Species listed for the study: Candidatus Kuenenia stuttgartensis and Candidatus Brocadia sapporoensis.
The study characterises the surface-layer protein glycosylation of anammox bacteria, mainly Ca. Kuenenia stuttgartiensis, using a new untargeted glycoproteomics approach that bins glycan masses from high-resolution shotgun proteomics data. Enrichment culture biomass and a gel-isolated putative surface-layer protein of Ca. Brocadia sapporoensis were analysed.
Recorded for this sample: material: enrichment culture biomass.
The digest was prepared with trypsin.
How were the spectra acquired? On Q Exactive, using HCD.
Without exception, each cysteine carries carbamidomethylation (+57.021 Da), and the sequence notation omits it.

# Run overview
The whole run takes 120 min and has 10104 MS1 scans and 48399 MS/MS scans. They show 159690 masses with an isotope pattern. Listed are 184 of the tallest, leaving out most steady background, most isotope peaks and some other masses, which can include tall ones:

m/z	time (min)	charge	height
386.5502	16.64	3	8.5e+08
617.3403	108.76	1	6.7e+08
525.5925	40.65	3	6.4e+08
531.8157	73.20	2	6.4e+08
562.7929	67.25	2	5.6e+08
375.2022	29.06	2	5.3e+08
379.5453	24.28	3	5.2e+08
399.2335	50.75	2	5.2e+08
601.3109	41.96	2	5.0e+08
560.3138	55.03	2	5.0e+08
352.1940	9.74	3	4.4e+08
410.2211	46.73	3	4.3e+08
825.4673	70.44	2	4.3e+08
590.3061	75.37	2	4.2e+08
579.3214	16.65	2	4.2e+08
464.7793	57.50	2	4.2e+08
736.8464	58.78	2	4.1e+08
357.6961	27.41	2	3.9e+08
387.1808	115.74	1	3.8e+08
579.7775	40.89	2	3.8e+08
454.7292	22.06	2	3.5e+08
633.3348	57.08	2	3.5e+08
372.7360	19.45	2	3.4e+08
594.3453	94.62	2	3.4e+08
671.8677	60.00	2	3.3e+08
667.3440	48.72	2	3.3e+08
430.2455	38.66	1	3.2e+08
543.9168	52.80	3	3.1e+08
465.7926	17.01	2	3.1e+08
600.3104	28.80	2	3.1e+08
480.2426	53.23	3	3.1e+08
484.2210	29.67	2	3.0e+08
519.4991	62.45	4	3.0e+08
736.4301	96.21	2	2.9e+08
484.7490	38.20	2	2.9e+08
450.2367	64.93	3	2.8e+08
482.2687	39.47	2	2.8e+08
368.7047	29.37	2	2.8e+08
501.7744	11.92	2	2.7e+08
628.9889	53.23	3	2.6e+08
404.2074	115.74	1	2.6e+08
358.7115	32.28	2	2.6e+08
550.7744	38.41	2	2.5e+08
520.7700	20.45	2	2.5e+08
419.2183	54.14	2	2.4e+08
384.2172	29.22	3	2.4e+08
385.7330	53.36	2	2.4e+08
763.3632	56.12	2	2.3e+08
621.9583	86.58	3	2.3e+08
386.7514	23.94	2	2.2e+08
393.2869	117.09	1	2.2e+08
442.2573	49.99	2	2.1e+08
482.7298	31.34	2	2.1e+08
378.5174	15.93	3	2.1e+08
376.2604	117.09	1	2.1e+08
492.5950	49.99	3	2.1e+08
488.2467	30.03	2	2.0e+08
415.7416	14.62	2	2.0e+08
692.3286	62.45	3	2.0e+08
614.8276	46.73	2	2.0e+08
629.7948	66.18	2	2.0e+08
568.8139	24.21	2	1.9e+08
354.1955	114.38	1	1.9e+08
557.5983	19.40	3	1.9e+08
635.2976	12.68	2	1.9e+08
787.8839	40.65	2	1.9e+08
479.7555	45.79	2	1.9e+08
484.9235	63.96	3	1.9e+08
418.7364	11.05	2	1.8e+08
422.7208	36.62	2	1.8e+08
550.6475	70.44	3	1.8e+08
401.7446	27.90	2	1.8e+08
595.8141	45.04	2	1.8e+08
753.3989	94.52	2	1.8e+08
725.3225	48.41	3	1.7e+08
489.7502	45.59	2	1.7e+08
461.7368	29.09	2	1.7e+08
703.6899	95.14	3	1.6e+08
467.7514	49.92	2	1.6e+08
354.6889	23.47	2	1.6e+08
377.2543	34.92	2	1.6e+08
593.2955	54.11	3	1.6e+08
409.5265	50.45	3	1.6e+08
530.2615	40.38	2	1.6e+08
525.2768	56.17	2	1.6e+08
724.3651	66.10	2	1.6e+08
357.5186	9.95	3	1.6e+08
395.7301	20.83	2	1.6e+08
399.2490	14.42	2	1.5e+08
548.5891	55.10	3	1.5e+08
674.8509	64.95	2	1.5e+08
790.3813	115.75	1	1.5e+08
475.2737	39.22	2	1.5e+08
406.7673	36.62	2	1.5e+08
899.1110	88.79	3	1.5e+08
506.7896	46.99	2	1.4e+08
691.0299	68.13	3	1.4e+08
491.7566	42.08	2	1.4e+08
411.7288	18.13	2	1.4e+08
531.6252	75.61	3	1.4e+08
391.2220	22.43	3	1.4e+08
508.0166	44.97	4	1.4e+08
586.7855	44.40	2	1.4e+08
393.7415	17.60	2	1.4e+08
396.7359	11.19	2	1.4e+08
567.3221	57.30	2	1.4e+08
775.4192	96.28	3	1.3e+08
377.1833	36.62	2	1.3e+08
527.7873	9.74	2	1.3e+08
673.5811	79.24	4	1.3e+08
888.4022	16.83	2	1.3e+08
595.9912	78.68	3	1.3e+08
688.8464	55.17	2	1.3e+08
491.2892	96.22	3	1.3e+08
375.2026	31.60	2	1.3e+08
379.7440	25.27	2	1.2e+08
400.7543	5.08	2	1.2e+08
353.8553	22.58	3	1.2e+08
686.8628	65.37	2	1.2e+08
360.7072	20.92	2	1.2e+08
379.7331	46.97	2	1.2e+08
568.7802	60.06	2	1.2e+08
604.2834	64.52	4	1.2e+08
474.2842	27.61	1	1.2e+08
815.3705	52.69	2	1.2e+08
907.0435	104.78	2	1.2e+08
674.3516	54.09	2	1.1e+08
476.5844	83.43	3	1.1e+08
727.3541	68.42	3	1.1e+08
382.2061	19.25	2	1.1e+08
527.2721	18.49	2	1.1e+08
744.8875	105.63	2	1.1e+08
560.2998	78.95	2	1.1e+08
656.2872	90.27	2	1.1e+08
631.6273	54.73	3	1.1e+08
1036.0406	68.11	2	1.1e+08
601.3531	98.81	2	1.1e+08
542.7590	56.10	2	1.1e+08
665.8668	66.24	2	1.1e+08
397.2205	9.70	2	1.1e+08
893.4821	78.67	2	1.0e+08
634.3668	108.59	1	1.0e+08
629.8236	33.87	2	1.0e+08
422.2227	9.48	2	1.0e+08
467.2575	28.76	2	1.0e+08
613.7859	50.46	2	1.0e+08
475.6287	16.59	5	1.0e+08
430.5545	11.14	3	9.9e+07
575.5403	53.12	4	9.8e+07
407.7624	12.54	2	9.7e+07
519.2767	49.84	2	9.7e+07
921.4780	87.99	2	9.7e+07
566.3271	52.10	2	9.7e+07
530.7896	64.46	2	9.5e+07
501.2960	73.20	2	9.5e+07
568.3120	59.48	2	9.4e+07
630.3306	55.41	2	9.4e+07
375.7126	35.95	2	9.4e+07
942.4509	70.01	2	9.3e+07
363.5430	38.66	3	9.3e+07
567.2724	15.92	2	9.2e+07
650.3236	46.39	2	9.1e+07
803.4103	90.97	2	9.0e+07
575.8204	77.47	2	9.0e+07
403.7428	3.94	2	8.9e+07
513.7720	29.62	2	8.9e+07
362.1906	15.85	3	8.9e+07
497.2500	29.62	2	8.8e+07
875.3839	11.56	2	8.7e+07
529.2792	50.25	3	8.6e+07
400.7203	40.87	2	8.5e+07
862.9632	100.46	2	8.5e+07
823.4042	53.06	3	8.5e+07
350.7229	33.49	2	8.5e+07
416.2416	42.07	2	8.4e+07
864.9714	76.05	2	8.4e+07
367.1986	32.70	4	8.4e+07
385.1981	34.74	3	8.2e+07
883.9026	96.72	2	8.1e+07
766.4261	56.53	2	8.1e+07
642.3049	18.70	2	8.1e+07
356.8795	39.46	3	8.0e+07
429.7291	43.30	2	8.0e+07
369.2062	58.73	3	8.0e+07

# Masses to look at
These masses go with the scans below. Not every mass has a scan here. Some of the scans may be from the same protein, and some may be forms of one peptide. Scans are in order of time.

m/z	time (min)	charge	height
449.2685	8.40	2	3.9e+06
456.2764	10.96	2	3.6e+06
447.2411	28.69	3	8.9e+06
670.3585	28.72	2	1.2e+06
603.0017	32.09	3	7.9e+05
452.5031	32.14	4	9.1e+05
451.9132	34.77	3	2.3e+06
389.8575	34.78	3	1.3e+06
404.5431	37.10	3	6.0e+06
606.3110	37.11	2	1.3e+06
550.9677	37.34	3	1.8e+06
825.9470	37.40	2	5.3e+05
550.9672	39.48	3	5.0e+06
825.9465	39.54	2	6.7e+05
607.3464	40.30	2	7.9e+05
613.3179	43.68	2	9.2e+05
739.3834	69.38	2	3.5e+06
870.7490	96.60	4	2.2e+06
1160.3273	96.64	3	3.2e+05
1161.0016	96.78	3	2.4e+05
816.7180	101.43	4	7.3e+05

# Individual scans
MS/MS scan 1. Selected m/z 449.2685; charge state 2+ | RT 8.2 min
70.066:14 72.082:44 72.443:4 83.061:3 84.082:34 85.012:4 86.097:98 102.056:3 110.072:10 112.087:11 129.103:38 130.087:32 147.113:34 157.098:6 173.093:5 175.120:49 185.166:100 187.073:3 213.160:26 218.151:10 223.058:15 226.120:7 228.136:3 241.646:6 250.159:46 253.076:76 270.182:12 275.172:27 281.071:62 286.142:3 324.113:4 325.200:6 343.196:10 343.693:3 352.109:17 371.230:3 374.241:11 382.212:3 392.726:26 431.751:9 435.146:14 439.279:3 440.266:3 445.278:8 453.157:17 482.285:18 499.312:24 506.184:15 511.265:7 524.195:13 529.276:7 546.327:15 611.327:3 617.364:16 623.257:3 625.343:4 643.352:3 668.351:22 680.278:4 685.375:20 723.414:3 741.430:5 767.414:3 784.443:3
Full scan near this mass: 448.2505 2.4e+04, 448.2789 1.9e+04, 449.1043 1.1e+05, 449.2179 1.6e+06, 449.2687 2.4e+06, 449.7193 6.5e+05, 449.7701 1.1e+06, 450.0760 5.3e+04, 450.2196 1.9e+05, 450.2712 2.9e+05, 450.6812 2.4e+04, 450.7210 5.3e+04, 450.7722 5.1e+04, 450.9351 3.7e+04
Putative peptide: LVGEPARR
P(correct): 99%
Peak identities: 70.066 (imm. P), 72.082 (imm. V), 86.097 (imm. L/I), 102.056 (imm. E), 112.087 (imm. R-NH3), 129.103 (internal VG-CO), 157.098 (internal VG), 175.120 (y1), 185.166 (a2), 187.073 (internal GE), 213.160 (b2), 241.646 (y4-NH3++), 250.159 (y4++), 270.182 (b3), 286.142 (internal VGE), 325.200 (internal PAR), 392.726 (y7++), 440.266 (prec-H2O++), 482.285 (y4-NH3), 499.312 (y4), 611.327 (y5-NH3), 668.351 (y6-NH3), 685.375 (y6), 723.414 (b7), 767.414 (y7-NH3), 784.443 (y7)

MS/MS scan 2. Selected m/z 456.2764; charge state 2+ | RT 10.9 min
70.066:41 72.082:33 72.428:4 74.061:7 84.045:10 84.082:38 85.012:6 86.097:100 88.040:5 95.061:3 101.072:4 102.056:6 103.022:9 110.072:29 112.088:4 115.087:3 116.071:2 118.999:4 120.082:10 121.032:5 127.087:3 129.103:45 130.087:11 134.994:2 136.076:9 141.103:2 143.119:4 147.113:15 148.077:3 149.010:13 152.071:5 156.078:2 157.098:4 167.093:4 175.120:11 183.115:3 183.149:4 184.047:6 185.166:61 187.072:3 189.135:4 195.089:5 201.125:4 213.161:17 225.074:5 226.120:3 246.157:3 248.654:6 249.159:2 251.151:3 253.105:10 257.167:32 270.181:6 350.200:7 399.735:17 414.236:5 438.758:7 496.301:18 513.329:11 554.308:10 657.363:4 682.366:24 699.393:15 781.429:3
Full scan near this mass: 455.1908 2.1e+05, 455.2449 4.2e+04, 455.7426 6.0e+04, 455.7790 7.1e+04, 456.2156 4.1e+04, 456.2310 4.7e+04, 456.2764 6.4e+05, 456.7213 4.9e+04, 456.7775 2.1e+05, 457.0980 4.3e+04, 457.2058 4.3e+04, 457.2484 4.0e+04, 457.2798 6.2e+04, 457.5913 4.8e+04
Against scan 1, this peptide measures about 14.02 Da heavier. Shared peaks include that scan's b2, b3 and y1. Moved by the same mass, divided by the ion's charge: scan 1's y4 to 513.329, y4++ to 257.167, y6 to 699.393, y7++ to 399.735.
Putative peptide: LVGEPAR(me)R
P(correct): 85%
Peak identities: 70.066 (imm. P), 72.082 (imm. V), 84.045 (imm. E-H2O), 86.097 (imm. L/I), 102.056 (imm. E), 112.088 (imm. R-NH3), 129.103 (internal VG-CO), 157.098 (internal VG), 175.120 (y1), 185.166 (a2), 187.072 (internal GE), 213.161 (b2), 248.654 (y4-NH3++), 257.167 (y4++), 270.181 (b3), 350.200 (y6++), 399.735 (y7++), 496.301 (y4-NH3), 513.329 (y4), 682.366 (y6-NH3), 699.393 (y6), 781.429 (y7-NH3)

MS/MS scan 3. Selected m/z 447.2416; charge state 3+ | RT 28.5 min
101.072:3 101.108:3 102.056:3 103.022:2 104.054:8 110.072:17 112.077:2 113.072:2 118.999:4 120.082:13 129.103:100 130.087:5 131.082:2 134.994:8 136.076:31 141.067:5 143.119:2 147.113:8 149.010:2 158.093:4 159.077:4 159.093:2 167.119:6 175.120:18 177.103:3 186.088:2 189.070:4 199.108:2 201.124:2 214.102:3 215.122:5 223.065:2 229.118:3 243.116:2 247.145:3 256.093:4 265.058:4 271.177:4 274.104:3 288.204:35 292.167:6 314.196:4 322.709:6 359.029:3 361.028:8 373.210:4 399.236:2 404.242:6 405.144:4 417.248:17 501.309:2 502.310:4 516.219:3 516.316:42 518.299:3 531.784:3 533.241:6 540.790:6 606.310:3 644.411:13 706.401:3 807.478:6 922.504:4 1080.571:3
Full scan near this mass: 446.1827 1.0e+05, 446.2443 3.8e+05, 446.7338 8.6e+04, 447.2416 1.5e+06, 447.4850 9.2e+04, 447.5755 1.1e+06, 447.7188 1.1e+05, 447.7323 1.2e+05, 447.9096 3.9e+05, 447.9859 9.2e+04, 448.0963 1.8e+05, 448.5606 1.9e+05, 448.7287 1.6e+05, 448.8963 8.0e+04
Putative peptide: KMGTDYKVEIR
P(correct): 99%
Peak identities: 101.108 (a1), 102.056 (imm. E), 104.054 (imm. M), 131.082 (internal GT-CO), 136.076 (imm. Y), 141.067 (internal GT-H2O), 158.093 (y1-NH3), 159.077 (internal GT), 175.120 (y1), 189.070 (internal MG), 201.124 (internal VE-CO), 229.118 (internal VE), 243.116 (b2-NH3), 256.093 (internal GTD-H2O), 271.177 (y2-NH3), 274.104 (internal GTD), 288.204 (y2), 292.167 (internal YK), 314.196 (y5-NH3++), 322.709 (y5++), 399.236 (y3-H2O), 404.242 (y6++), 405.144 (internal MGTD), 417.248 (y3), 516.219 (b5-NH3), 516.316 (y4), 531.784 (y9-H2O++), 533.241 (b5), 540.790 (y9++), 606.310 (y10++), 644.411 (y5), 807.478 (y6), 922.504 (y7), 1080.571 (y9)

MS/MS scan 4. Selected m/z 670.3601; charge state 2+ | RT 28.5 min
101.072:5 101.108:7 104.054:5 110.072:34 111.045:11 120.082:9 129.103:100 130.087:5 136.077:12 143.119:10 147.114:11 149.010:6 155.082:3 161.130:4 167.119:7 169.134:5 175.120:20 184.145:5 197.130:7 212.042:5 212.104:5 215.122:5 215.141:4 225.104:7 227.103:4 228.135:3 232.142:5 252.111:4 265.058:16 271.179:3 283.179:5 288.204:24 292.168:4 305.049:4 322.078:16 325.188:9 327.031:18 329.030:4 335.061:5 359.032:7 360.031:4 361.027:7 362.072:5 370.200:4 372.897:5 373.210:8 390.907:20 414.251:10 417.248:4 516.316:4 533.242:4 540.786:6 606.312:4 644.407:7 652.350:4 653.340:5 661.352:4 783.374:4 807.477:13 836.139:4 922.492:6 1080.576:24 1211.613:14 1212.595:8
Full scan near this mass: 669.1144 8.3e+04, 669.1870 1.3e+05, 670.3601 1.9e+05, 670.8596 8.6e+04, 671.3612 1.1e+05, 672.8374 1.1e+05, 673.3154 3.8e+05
The same neutral mass as scan 3, in a different charge state and at about the same time. The peaks in common include that scan's y2, y3, y4, y5, y6, y9, y9++ and y10++.
Putative peptide: KMGTDYKVEIR
P(correct): 99%
Peak identities: 101.108 (a1), 104.054 (imm. M), 136.077 (imm. Y), 175.120 (y1), 271.179 (y2-NH3), 288.204 (y2), 417.248 (y3), 516.316 (y4), 533.242 (b5), 540.786 (y9++), 606.312 (y10++), 644.407 (y5), 661.352 (prec-H2O++), 807.477 (y6), 1080.576 (y9), 1211.613 (y10)

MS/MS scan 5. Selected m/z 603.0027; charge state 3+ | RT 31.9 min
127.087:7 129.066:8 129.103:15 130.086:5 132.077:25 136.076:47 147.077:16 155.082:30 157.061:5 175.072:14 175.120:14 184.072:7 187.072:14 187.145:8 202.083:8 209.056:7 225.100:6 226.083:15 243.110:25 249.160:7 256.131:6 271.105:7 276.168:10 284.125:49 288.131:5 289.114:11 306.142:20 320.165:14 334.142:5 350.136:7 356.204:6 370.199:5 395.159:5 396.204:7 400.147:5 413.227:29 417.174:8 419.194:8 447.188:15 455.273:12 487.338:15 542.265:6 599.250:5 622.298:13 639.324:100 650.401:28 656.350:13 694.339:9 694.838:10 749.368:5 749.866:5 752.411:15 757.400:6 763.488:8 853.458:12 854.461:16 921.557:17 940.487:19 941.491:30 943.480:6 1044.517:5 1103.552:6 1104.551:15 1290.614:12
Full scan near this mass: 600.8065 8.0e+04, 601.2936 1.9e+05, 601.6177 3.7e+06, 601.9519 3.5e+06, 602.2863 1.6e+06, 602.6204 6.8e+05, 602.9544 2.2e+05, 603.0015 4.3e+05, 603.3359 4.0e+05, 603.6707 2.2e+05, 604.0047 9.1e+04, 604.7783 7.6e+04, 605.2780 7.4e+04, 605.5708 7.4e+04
Putative peptide: RQAVSNTEGTIYAIKR
P(correct): 99%
Peak identities: 136.076 (imm. Y), 175.120 (y1), 320.165 (b6-NH3++), 356.204 (b3), 370.199 (b7-H2O++), 455.273 (b4), 487.338 (y4), 639.324 (b6-NH3), 650.401 (y5), 656.350 (b6), 757.400 (b7), 763.488 (y6), 921.557 (y8), 1044.517 (b10)

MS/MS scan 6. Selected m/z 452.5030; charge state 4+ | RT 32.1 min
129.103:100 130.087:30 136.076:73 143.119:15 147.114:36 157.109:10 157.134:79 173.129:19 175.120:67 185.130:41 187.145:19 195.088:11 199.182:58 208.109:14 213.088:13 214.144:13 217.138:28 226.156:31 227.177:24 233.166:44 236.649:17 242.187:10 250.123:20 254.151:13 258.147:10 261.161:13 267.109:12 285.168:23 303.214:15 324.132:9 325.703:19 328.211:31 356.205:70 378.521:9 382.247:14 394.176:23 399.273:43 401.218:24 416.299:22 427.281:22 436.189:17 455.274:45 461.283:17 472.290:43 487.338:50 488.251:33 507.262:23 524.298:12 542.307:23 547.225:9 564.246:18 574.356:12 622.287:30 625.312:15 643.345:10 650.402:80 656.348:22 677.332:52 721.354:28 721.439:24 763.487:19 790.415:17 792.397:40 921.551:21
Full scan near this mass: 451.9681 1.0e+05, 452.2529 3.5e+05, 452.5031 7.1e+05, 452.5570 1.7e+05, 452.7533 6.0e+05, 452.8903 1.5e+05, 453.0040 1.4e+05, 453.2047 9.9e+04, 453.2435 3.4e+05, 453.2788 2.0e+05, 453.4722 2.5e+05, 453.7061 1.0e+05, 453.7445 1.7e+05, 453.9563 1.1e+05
The same neutral mass as scan 5, at another charge and at about the same time. The peaks in common include scan 5's b3, b4, b6, y1, y4, y5, y6 and y8.
Putative peptide: RQAVSNTEGTIYAIKR
P(correct): 99%
Peak identities: 136.076 (imm. Y), 157.109 (y1-H2O), 175.120 (y1), 258.147 (internal AVS), 285.168 (b2), 303.214 (y2), 325.703 (y5++), 328.211 (a3), 356.205 (b3), 382.247 (y6++), 399.273 (y3-NH3), 416.299 (y3), 427.281 (a4), 455.274 (b4), 461.283 (y8++), 487.338 (y4), 524.298 (b5-H2O), 542.307 (b5), 650.402 (y5), 656.348 (b6), 763.487 (y6), 921.551 (y8)

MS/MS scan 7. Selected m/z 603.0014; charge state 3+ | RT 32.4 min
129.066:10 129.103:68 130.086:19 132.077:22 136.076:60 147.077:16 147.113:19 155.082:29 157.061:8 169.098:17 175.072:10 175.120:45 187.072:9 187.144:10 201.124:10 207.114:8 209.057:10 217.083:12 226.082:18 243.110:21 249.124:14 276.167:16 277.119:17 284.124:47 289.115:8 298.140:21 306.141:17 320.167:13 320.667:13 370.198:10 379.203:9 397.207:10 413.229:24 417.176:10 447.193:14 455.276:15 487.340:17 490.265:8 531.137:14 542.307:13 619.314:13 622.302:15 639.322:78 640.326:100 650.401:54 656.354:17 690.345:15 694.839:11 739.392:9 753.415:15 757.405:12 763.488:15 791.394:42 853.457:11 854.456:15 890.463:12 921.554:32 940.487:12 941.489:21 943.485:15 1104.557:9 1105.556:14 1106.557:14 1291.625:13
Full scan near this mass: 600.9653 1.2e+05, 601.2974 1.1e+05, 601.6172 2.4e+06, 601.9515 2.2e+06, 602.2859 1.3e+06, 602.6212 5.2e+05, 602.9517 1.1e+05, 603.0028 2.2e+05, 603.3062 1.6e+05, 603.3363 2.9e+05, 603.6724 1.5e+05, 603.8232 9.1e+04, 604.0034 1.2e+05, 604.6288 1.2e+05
The same neutral mass as scan 6, at another charge and at about the same time. Shared peaks include scan 6's b4, b5, b6, y1, y4, y5, y6 and y8.
Putative peptide: RQAVSNTEGTIYAIKR
P(correct): 99%
Peak identities: 136.076 (imm. Y), 175.120 (y1), 320.167 (b6-NH3++), 370.198 (b7-H2O++), 379.203 (b7++), 455.276 (b4), 487.340 (y4), 542.307 (b5), 639.322 (b6-NH3), 650.401 (y5), 656.354 (b6), 739.392 (b7-H2O), 753.415 (y14-NH3++), 757.405 (b7), 763.488 (y6), 921.554 (y8)

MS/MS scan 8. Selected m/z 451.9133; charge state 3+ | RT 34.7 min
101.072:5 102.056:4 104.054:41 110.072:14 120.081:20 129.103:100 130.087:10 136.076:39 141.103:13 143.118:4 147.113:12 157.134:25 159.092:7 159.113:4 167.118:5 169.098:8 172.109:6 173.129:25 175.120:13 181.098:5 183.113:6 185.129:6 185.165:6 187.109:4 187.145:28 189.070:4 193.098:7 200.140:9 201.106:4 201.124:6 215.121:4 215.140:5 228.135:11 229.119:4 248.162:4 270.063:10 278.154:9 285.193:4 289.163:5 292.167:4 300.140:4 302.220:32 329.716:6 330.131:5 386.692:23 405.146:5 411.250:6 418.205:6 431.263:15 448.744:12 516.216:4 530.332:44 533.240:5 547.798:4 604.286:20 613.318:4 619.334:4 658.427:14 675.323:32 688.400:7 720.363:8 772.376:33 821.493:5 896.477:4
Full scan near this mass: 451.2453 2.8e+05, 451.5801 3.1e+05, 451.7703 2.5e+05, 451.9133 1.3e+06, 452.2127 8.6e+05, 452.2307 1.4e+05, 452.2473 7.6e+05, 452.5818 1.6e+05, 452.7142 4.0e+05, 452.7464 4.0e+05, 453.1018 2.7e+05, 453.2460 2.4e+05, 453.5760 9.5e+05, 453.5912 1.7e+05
Relative to scan 4, this peptide measures about 14.01 Da heavier. Recurring here: scan 4's b5. Moved by the same mass: scan 4's y2 to 302.220, y3 to 431.263, y4 to 530.332, y5 to 658.427, y6 to 821.493.
Putative peptide: KMGTDYKVEIR(me)
P(correct): 75%
Close rivals: KMGTDYKVE(me)IR (5%)
Peak identities (best match): 102.056 (imm. E), 104.054 (imm. M), 136.076 (imm. Y), 172.109 (y1-NH3), 285.193 (y2-NH3), 300.140 (b3-NH3), 302.220 (y2), 329.716 (y5++), 405.146 (internal MGTD), 411.250 (y6++), 431.263 (y3), 516.216 (b5-NH3), 530.332 (y4), 533.240 (b5), 547.798 (y9++), 613.318 (y10++), 658.427 (y5), 821.493 (y6)

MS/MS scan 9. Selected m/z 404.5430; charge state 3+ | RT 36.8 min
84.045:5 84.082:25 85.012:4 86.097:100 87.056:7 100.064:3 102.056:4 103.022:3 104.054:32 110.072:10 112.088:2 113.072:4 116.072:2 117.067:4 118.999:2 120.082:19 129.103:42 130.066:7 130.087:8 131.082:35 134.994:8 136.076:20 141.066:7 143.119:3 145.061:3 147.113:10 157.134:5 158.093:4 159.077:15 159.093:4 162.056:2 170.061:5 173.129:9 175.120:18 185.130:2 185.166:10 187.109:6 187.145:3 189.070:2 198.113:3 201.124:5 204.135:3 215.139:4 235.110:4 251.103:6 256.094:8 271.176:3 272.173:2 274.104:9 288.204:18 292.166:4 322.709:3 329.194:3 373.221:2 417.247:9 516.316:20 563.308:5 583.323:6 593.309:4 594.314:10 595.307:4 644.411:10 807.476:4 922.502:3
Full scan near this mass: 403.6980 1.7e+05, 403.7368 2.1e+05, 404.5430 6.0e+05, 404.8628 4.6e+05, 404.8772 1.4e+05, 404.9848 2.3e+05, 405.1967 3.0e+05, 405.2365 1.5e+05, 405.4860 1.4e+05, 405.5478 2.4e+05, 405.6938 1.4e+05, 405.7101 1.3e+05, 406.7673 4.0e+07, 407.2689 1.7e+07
Against scan 3, the neutral mass is about 128.10 Da lighter. Recurring here: that scan's y1, y2, y3, y4, y5, y5++, y6 and y7.
Putative peptide: MGTDYKVEIR
P(correct): 99%
Peak identities: 84.045 (imm. E-H2O), 84.082 (imm. K-NH3), 86.097 (imm. L/I), 102.056 (imm. E), 104.054 (imm. M), 112.088 (imm. R-NH3), 131.082 (internal GT-CO), 136.076 (imm. Y), 141.066 (internal GT-H2O), 158.093 (y1-NH3), 159.077 (internal GT), 175.120 (y1), 189.070 (b2), 256.094 (internal GTD-H2O), 271.176 (y2-NH3), 274.104 (internal GTD), 288.204 (y2), 292.166 (internal YK), 322.709 (y5++), 417.247 (y3), 516.316 (y4), 644.411 (y5), 807.476 (y6), 922.502 (y7)

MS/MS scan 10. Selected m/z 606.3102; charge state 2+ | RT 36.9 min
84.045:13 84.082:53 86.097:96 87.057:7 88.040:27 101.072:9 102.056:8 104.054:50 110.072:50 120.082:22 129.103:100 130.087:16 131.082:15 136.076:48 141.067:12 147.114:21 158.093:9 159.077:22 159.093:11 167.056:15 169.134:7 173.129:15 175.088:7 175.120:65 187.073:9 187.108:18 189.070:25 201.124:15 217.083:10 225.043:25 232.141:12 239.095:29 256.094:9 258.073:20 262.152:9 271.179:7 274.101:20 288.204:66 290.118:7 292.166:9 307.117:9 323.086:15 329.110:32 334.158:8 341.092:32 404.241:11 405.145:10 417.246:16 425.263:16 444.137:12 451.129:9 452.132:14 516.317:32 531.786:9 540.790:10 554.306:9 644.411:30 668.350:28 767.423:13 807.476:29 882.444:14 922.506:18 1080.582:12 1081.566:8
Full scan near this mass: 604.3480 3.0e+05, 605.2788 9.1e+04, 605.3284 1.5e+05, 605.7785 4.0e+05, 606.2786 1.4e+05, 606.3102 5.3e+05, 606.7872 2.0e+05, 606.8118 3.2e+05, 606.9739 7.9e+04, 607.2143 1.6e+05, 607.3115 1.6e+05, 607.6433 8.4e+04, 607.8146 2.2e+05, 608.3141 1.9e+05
Same neutral mass as scan 9, at another charge and at about the same time. Recurring here: that scan's b2, y1, y2, y3, y4, y5, y6 and y7.
Putative peptide: MGTDYKVEIR
P(correct): 99%
Peak identities: 84.045 (imm. E-H2O), 84.082 (imm. K-NH3), 86.097 (imm. L/I), 88.040 (imm. D), 102.056 (imm. E), 104.054 (imm. M), 136.076 (imm. Y), 158.093 (y1-NH3), 175.120 (y1), 189.070 (b2), 271.179 (y2-NH3), 288.204 (y2), 290.118 (b3), 404.241 (y6++), 405.145 (b4), 417.246 (y3), 516.317 (y4), 531.786 (y9-H2O++), 540.790 (y9++), 644.411 (y5), 807.476 (y6), 922.506 (y7), 1080.582 (y9)

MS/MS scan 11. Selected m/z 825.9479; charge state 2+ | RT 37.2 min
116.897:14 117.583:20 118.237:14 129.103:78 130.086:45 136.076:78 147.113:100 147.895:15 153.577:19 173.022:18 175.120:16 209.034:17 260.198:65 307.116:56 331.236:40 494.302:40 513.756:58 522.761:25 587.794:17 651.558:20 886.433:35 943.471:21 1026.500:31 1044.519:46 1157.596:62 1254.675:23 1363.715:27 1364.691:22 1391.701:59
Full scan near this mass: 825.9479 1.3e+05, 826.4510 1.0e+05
Against scan 6, the neutral mass is about 156.10 Da lighter. Moved by the same mass: scan 6's y2 to 147.113 (y1 here), y3 to 260.198 (y2 here), y4 to 331.236 (y3 here), y5 to 494.302 (y4 here).
Putative peptide: RQAVSNTEGTIYAIK
P(correct): 99%
Peak identities: 129.103 (y1-H2O), 130.086 (y1-NH3), 136.076 (imm. Y), 147.113 (y1), 260.198 (y2), 331.236 (y3), 494.302 (y4), 513.756 (b10-H2O++), 522.761 (b10++), 886.433 (b8), 943.471 (b9), 1026.500 (b10-H2O), 1044.519 (b10), 1157.596 (b11), 1391.701 (b13)

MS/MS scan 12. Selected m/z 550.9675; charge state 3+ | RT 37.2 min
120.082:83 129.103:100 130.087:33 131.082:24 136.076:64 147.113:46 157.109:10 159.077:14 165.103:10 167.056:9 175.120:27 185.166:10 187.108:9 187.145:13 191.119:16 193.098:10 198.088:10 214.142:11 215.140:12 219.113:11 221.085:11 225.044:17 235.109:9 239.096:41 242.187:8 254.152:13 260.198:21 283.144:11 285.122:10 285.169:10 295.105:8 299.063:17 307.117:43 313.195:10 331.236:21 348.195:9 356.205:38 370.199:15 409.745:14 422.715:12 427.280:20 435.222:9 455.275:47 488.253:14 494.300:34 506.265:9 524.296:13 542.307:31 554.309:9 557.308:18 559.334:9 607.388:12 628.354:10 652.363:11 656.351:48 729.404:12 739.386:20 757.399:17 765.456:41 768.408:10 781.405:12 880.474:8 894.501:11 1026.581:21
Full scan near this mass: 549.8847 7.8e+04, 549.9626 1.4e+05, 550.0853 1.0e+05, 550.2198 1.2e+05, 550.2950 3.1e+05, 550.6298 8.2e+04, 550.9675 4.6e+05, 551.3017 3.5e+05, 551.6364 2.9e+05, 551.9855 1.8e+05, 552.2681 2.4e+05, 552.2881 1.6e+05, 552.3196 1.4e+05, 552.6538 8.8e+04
Same neutral mass as scan 11, in a different charge state and at about the same time. Recurring here: that scan's y1, y2, y3 and y4.
Putative peptide: RQAVSNTEGTIYAIK
P(correct): 99%
Peak identities: 129.103 (y1-H2O), 130.087 (y1-NH3), 131.082 (internal GT-CO), 136.076 (imm. Y), 147.113 (y1), 159.077 (internal GT), 187.108 (internal VS), 187.145 (internal TI-CO), 215.140 (internal TI), 235.109 (internal YA), 242.187 (y2-H2O), 260.198 (y2), 285.169 (b2), 331.236 (y3), 348.195 (internal IYA), 356.205 (b3), 370.199 (b7-H2O++), 427.280 (a4), 455.275 (b4), 494.300 (y4), 524.296 (b5-H2O), 542.307 (b5), 607.388 (y5), 628.354 (a6), 656.351 (b6), 729.404 (a7), 739.386 (b7-H2O), 757.399 (b7), 765.456 (y7), 894.501 (y8)

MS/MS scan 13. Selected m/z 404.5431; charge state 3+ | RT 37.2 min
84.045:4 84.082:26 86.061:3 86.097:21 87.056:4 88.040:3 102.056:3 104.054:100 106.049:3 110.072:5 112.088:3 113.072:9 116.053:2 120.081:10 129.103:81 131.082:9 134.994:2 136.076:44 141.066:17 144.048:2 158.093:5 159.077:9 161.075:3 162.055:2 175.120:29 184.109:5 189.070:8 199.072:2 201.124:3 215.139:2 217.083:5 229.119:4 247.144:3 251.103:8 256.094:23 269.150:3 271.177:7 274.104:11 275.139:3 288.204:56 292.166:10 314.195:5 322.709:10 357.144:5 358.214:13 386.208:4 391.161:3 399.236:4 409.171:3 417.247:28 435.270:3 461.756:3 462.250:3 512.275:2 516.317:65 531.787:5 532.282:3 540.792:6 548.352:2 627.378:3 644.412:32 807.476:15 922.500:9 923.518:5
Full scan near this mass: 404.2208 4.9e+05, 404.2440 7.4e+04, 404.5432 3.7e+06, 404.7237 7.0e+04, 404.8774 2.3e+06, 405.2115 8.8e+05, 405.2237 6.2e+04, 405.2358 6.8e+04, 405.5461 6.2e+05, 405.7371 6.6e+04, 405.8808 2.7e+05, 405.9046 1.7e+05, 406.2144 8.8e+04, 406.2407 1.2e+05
The same precursor as scan 9 and at about the same time. Shared peaks include scan 9's y1, y2, y3, y4, y5, y5++, y6 and y7.
Putative peptide: MGTDYKVEIR
P(correct): 99%
Peak identities: 84.045 (imm. E-H2O), 84.082 (imm. K-NH3), 86.097 (imm. L/I), 88.040 (imm. D), 102.056 (imm. E), 104.054 (imm. M), 112.088 (imm. R-NH3), 131.082 (internal GT-CO), 136.076 (imm. Y), 141.066 (internal GT-H2O), 158.093 (y1-NH3), 159.077 (internal GT), 161.075 (a2), 175.120 (y1), 189.070 (b2), 199.072 (internal TD-H2O), 201.124 (internal VE-CO), 217.083 (internal TD), 229.119 (internal VE), 256.094 (internal GTD-H2O), 271.177 (y2-NH3), 274.104 (internal GTD), 288.204 (y2), 292.166 (internal YK), 314.195 (y5-NH3++), 322.709 (y5++), 399.236 (y3-H2O), 417.247 (y3), 461.756 (y7++), 512.275 (y8++), 516.317 (y4), 531.787 (y9-H2O++), 532.282 (y9-NH3++), 540.792 (y9++), 644.412 (y5), 807.476 (y6), 922.500 (y7)

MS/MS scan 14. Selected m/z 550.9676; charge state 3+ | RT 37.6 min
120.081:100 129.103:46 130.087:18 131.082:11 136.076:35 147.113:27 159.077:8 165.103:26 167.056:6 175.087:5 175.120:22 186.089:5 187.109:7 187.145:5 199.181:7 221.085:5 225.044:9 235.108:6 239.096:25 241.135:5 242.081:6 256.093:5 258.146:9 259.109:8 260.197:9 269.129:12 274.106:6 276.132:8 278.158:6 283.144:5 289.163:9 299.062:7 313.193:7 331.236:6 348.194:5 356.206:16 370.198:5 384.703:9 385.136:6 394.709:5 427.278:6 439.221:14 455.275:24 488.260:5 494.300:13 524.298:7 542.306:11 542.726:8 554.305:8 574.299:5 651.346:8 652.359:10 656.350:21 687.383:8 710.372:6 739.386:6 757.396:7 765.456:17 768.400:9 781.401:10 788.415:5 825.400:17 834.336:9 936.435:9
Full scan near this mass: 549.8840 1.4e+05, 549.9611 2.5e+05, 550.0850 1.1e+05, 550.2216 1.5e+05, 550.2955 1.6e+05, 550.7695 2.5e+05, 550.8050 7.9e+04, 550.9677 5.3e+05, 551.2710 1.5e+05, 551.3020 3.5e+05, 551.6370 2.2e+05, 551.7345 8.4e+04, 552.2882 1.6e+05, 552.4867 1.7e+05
Same neutral mass as scan 11, in a different charge state and at about the same time. Recurring here: scan 11's y1, y2, y3 and y4.
Putative peptide: RQAVSNTEGTIYAIK
P(correct): 99%
Peak identities: 129.103 (y1-H2O), 130.087 (y1-NH3), 136.076 (imm. Y), 147.113 (y1), 258.146 (internal AVS), 260.197 (y2), 331.236 (y3), 348.194 (internal IYA), 356.206 (b3), 370.198 (b7-H2O++), 427.278 (a4), 455.275 (b4), 494.300 (y4), 524.298 (b5-H2O), 542.306 (b5), 656.350 (b6), 739.386 (b7-H2O), 757.396 (b7), 765.456 (y7)

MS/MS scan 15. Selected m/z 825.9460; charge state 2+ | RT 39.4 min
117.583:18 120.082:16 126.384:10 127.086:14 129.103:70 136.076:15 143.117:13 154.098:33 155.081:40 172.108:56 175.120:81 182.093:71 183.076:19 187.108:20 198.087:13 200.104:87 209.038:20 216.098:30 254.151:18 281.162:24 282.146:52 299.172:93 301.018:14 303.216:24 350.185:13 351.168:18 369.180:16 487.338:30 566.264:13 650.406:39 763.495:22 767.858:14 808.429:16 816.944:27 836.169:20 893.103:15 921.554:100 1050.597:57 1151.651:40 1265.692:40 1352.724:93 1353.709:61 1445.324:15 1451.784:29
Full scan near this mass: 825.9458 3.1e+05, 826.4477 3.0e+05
Against scan 7, the neutral mass is about 156.10 Da lighter. The peaks in common include scan 7's y1, y4, y5, y6 and y8. Moved by the same mass: scan 7's b4 to 299.172 (b3 here).
Putative peptide: QAVSNTEGTIYAIKR
P(correct): 99%
Peak identities: 136.076 (imm. Y), 172.108 (a2), 175.120 (y1), 182.093 (b2-H2O), 183.076 (b2-NH3), 187.108 (internal VS), 198.087 (internal NT-H2O), 200.104 (b2), 216.098 (internal NT), 281.162 (b3-H2O), 282.146 (b3-NH3), 299.172 (b3), 303.216 (y2), 369.180 (b4-NH3), 487.338 (y4), 650.406 (y5), 763.495 (y6), 816.944 (prec-H2O++), 921.554 (y8), 1050.597 (y9), 1151.651 (y10), 1265.692 (y11), 1352.724 (y12), 1451.784 (y13)

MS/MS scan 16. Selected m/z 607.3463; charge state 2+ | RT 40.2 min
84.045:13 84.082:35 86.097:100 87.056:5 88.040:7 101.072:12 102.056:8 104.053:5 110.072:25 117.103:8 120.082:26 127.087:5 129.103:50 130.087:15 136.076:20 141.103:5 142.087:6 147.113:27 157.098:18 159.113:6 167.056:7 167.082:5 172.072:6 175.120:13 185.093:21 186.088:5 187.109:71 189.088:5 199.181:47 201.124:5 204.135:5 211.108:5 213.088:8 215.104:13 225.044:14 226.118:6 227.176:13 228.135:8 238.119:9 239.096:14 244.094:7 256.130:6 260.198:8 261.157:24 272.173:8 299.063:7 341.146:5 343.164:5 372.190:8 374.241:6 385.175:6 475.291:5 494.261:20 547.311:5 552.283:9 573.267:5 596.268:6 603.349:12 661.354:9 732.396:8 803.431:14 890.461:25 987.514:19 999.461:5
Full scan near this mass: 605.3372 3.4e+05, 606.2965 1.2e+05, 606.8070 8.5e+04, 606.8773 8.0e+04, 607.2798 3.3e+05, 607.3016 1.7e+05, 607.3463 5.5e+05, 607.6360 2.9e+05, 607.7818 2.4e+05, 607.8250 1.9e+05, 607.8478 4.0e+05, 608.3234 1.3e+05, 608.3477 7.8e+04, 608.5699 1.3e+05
Putative peptide: IIPSAEGATIGGK
P(correct): 99%
Peak identities: 84.045 (imm. E-H2O), 84.082 (imm. K-NH3), 86.097 (imm. L/I), 102.056 (imm. E), 129.103 (y1-H2O), 130.087 (y1-NH3), 147.113 (y1), 157.098 (internal PS-CO), 167.082 (internal PS-H2O), 185.093 (internal PS), 187.109 (y2-NH3), 199.181 (a2), 204.135 (y2), 227.176 (b2), 228.135 (internal IGG), 238.119 (internal PSA-H2O), 256.130 (internal PSA), 261.157 (y3), 374.241 (y4), 385.175 (internal PSAE), 475.291 (y5), 494.261 (y11++), 603.349 (y7), 732.396 (y8), 803.431 (y9), 890.461 (y10), 987.514 (y11)

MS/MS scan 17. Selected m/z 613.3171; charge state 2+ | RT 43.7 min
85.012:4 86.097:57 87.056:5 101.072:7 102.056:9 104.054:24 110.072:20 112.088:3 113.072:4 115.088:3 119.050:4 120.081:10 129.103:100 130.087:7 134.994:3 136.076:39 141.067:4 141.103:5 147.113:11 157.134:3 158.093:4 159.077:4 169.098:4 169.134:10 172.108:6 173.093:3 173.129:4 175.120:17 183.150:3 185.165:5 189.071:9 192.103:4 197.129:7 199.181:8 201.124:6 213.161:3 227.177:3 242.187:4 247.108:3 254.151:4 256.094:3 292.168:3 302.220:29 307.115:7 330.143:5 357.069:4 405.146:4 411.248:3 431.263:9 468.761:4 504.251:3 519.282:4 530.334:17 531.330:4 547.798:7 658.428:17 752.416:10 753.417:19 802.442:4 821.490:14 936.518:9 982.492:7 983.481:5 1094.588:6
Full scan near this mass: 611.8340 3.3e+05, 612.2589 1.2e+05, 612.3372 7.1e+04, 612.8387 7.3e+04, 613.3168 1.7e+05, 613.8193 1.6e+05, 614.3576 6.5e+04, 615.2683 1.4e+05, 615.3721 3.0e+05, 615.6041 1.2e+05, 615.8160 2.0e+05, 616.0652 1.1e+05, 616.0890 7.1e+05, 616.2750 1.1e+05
Relative to scan 13, this peptide measures about 14.01 Da heavier. Recurring here: that scan's b2 and y1. Moved by the same mass: that scan's y3 to 431.263, y4 to 530.334, y5 to 658.428, y6 to 821.490, y7 to 936.518.
Putative peptide: MGTDYKVE(me)IR
P(correct): 65%
Close rivals: MGTDYKVEIR(me) (10%)
Peak identities (best match): 86.097 (imm. L/I), 104.054 (imm. M), 112.088 (imm. R-NH3), 136.076 (imm. Y), 158.093 (y1-NH3), 175.120 (y1), 189.071 (b2), 405.146 (b4), 411.248 (y6++), 431.263 (y3), 468.761 (y7++), 519.282 (y8++), 530.334 (y4), 547.798 (y9++), 658.428 (y5), 821.490 (y6), 936.518 (y7), 1094.588 (y9)

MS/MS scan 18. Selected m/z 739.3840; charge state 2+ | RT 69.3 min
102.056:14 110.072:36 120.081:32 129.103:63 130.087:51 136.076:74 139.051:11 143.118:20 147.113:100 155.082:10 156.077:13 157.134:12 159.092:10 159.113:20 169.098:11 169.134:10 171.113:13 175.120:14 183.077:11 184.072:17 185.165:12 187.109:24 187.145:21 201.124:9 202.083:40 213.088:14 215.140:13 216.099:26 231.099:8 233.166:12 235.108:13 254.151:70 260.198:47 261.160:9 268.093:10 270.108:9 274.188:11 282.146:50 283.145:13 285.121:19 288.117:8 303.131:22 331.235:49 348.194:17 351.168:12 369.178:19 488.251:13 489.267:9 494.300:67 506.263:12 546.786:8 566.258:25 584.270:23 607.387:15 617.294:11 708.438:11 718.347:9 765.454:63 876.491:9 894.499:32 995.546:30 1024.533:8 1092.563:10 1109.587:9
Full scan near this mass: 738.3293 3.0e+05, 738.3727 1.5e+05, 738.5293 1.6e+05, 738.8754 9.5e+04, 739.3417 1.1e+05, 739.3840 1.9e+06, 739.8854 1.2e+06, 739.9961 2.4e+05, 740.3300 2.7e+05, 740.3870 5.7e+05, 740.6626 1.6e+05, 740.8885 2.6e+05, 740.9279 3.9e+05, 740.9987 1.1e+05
Against scan 12, this peptide measures about 173.13 Da lighter. Recurring here: scan 12's y1, y2, y3, y4, y5, y7 and y8. Shifted by that mass: scan 12's b3 to 183.077 (b2 here), b4 to 282.146 (b3 here), b5 to 369.178 (b4 here), b7 to 584.270 (b6 here).
Putative peptide: (pyro)-QAVSNTEGTIYAIK
P(correct): 99%
Peak identities: 102.056 (imm. E), 129.103 (y1-H2O), 130.087 (y1-NH3), 136.076 (imm. Y), 143.118 (internal AV-CO), 147.113 (y1), 155.082 (a2), 159.113 (internal VS-CO), 169.098 (internal VS-H2O), 171.113 (internal AV), 183.077 (b2), 184.072 (internal SN-H2O), 187.109 (internal VS), 187.145 (internal TI-CO), 202.083 (internal SN), 213.088 (internal TE-H2O), 215.140 (internal TI), 216.099 (internal NT), 231.099 (internal TE), 235.108 (internal YA), 254.151 (a3), 260.198 (y2), 282.146 (b3), 285.121 (internal SNT-H2O), 303.131 (internal SNT), 331.235 (y3), 348.194 (internal IYA), 351.168 (b4-H2O), 369.178 (b4), 489.267 (y9-H2O++), 494.300 (y4), 546.786 (y10-NH3++), 566.258 (b6-H2O), 584.270 (b6), 607.387 (y5), 708.438 (y6), 765.454 (y7), 876.491 (y8-H2O), 894.499 (y8), 995.546 (y9), 1092.563 (y10-NH3), 1109.587 (y10)

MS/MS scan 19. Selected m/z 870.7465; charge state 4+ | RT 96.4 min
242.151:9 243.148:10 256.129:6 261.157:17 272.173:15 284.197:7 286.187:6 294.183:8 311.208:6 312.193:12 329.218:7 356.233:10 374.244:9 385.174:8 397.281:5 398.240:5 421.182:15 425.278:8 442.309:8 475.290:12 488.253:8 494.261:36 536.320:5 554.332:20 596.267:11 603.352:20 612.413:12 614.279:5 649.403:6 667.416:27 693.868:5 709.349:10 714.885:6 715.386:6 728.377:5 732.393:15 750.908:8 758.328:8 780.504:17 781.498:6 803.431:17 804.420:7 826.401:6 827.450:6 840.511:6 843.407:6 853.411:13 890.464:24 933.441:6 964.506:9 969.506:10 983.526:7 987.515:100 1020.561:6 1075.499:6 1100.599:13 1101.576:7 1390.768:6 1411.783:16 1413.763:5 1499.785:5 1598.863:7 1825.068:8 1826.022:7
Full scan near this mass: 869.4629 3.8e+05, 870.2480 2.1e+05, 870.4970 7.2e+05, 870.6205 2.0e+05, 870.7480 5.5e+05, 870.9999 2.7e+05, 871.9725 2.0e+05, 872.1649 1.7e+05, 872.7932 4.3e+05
Putative peptide: SKIIGIDLGTSN(deam)SAAAVLIGGKPTIIPSAEGATIGGK at M+1
P(correct): 75%
Close rivals: SKIIGIDLGTSNSAAAVLIGGKPTIIPSAEGATIGGK at M+2 (15%)
Peak identities (best match): 242.151 (internal AAV), 243.148 (y3-H2O), 256.129 (internal PSA), 261.157 (y3), 284.197 (internal IIG), 311.208 (b3-H2O), 312.193 (b3-NH3), 329.218 (b3), 356.233 (y4-H2O), 374.244 (y4), 385.174 (internal PSAE), 397.281 (internal IIGI), 425.278 (b4-NH3), 442.309 (b4), 475.290 (y5), 494.261 (y11++), 603.352 (y7), 612.413 (b6), 715.386 (b15++), 732.393 (y8), 750.908 (b16++), 803.431 (y9), 890.464 (y10), 969.506 (y11-H2O), 987.515 (y11), 1100.599 (y12), 1411.783 (y15), 1826.022 (b19)

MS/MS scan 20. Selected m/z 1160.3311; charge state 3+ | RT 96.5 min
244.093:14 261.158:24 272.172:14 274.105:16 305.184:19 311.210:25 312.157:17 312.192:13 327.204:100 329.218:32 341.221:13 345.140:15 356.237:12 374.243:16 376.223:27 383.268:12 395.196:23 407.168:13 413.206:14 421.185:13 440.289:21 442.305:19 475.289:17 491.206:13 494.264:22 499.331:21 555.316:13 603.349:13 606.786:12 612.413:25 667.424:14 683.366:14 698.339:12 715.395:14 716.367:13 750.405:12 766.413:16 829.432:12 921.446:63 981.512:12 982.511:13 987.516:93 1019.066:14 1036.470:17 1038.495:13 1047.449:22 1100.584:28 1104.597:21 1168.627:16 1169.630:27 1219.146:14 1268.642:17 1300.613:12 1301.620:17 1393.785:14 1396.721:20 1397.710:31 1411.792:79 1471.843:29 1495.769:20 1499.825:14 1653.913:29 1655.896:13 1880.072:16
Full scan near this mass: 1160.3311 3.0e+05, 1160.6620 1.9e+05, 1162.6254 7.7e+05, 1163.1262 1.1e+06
Putative peptide: SKIIGIDLGTSNSAAAVLIGGKPTIIPSAEGATIGGK at M+1
P(correct): 90%
Peak identities: 261.158 (y3), 311.210 (b3-H2O), 312.192 (b3-NH3), 327.204 (internal KPT), 329.218 (b3), 341.221 (internal LIGG), 345.140 (internal SAEG), 374.243 (y4), 383.268 (internal VLIG), 440.289 (internal KPTI), 442.305 (b4), 475.289 (y5), 494.264 (y11++), 499.331 (b5), 603.349 (y7), 612.413 (b6), 750.405 (b16++), 987.516 (y11), 1100.584 (y12), 1393.785 (y15-H2O), 1411.792 (y15), 1499.825 (b16), 1653.913 (y18), 1880.072 (y20)

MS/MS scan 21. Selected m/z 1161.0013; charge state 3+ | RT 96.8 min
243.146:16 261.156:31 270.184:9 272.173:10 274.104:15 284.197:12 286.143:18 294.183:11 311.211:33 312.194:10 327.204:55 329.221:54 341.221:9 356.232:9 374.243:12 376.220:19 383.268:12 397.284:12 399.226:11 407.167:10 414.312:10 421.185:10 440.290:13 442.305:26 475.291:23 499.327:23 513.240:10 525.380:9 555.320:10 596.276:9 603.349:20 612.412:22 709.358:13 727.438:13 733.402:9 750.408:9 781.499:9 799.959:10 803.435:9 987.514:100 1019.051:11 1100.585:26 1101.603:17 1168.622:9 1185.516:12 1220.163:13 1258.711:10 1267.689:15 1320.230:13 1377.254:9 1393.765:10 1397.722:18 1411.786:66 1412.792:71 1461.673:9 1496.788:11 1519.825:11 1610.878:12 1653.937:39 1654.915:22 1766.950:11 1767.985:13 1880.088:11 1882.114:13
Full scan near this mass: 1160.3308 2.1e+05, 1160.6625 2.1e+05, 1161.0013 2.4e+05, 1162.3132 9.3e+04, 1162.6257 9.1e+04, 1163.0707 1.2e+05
Putative peptide: SKIIGIDLGTSNSAAAVLIGGKPTIIPSAEGATIGGK at M+3
P(correct): 90%
Peak identities: 243.146 (y3-H2O), 261.156 (y3), 284.197 (internal IIG), 286.143 (internal GID), 311.211 (b3-H2O), 312.194 (b3-NH3), 327.204 (internal KPT), 329.221 (b3), 341.221 (internal LIGG), 356.232 (y4-H2O), 374.243 (y4), 383.268 (internal VLIG), 397.284 (internal IIGI), 399.226 (internal IGID), 414.312 (a4), 440.290 (internal KPTI), 442.305 (b4), 475.291 (y5), 499.327 (b5), 603.349 (y7), 612.412 (b6), 727.438 (b7), 750.408 (b16++), 803.435 (y9), 987.514 (y11), 1393.765 (y15-H2O), 1411.786 (y15), 1412.792 (y15 iso1), 1653.937 (y18), 1880.088 (y20)

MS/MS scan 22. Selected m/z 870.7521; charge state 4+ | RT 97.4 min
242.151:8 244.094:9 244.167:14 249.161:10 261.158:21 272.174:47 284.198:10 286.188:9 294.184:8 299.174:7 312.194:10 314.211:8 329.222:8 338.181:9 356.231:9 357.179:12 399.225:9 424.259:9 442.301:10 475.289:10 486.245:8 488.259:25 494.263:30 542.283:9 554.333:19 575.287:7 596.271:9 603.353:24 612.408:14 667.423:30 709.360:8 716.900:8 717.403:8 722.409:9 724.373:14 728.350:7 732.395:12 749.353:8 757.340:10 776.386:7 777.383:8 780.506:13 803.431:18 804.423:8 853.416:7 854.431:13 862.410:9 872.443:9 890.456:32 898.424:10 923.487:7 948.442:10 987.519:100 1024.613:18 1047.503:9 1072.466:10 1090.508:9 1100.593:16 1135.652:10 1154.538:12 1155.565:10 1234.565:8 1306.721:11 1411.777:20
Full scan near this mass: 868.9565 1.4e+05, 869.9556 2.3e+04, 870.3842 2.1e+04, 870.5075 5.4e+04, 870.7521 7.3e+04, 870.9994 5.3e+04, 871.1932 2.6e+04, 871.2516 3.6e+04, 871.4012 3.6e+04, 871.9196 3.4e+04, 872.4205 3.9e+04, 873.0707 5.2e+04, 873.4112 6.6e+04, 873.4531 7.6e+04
Putative peptide: SKIIGIDLGTSNSAAAVLIGGKPTIIPSAEGATIGGK at M+2
P(correct): 85%
Peak identities: 242.151 (internal AAV), 261.158 (y3), 284.198 (internal IIG), 312.194 (b3-NH3), 329.222 (b3), 356.231 (y4-H2O), 399.225 (internal IGID), 442.301 (b4), 475.289 (y5), 494.263 (y11++), 542.283 (y12-NH3++), 603.353 (y7), 612.408 (b6), 732.395 (y8), 803.431 (y9), 872.443 (y10-H2O), 890.456 (y10), 987.519 (y11), 1100.593 (y12), 1411.777 (y15)

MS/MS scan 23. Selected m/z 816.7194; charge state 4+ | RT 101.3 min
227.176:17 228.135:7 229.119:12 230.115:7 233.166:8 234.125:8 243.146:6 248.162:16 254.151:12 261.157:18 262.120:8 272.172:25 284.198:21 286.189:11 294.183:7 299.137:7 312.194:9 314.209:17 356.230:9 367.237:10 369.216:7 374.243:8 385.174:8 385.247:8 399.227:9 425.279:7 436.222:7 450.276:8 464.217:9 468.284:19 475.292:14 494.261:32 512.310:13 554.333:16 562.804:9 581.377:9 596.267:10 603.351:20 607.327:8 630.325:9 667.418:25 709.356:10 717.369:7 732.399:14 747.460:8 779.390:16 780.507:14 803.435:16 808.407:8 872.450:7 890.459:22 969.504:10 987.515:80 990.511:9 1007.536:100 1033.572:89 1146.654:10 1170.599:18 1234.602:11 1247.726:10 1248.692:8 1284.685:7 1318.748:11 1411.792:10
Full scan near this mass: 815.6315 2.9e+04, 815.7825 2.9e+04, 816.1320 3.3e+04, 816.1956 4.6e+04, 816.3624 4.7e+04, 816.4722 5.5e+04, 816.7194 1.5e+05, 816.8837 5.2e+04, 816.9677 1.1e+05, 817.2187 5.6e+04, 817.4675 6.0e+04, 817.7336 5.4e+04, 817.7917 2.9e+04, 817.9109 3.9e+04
Putative peptide: IIGIDLGTSNSAAAVLIGGKPTIIPSAEGATIGGK at M+1
P(correct): 90%
Peak identities: 227.176 (b2), 228.135 (internal IGG), 230.115 (internal SAA), 243.146 (y3-H2O), 261.157 (y3), 284.198 (b3), 294.183 (internal PTI-H2O), 312.194 (internal PTI), 356.230 (y4-H2O), 369.216 (internal IPSA), 374.243 (y4), 385.174 (internal PSAE), 399.227 (internal IGID), 425.279 (internal PTII), 475.292 (y5), 494.261 (y11++), 512.310 (b5), 603.351 (y7), 732.399 (y8), 803.435 (y9), 872.450 (y10-H2O), 890.459 (y10), 969.504 (y11-H2O), 987.515 (y11), 1284.685 (b14), 1411.792 (y15)

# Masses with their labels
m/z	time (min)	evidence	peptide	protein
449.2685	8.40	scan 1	LVGEPARR	hsp70
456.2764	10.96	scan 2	LVGEPAR(me)R	hsp70
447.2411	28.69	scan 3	KMGTDYKVEIR	hsp70
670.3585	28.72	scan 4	KMGTDYKVEIR	hsp70
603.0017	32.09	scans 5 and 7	RQAVSNTEGTIYAIKR	hsp70
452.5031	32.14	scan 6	RQAVSNTEGTIYAIKR	hsp70
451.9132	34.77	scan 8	KMGTDYKVEIR(me) (uncertain)	hsp70, if the peptide is right
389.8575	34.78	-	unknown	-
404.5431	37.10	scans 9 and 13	MGTDYKVEIR	hsp70
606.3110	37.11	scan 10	MGTDYKVEIR	hsp70
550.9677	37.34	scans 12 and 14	RQAVSNTEGTIYAIK	hsp70
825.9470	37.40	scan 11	RQAVSNTEGTIYAIK	hsp70
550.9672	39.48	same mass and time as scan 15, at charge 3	QAVSNTEGTIYAIKR	hsp70
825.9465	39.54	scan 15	QAVSNTEGTIYAIKR	hsp70
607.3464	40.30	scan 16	IIPSAEGATIGGK	hsp70
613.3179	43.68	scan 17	MGTDYKVE(me)IR (uncertain)	hsp70, if the peptide is right
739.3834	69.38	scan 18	(pyro)-QAVSNTEGTIYAIK	hsp70
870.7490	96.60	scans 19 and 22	SKIIGIDLGTSNSAAAVLIGGKPTIIPSAEGATIGGK at M+2	hsp70
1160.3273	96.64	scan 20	SKIIGIDLGTSNSAAAVLIGGKPTIIPSAEGATIGGK at M+1	hsp70
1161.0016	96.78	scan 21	SKIIGIDLGTSNSAAAVLIGGKPTIIPSAEGATIGGK at M+3	hsp70
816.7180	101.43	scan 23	IIGIDLGTSNSAAAVLIGGKPTIIPSAEGATIGGK at M+1	hsp70

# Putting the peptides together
- Scans 1, 2, 3, 4, 5, 6, 7, 9, 10, 11, 12, 13, 14, 15, 16, 18, 19, 20, 21, 22 and 23: 10 peptides of Chaperone protein DnaK (hsp70, Q1Q6N6, Kuenenia stuttgartiensis). These scans cover residues 2-38 and 53-86 of its 622 residues. Scans 8 and 17 may belong here too.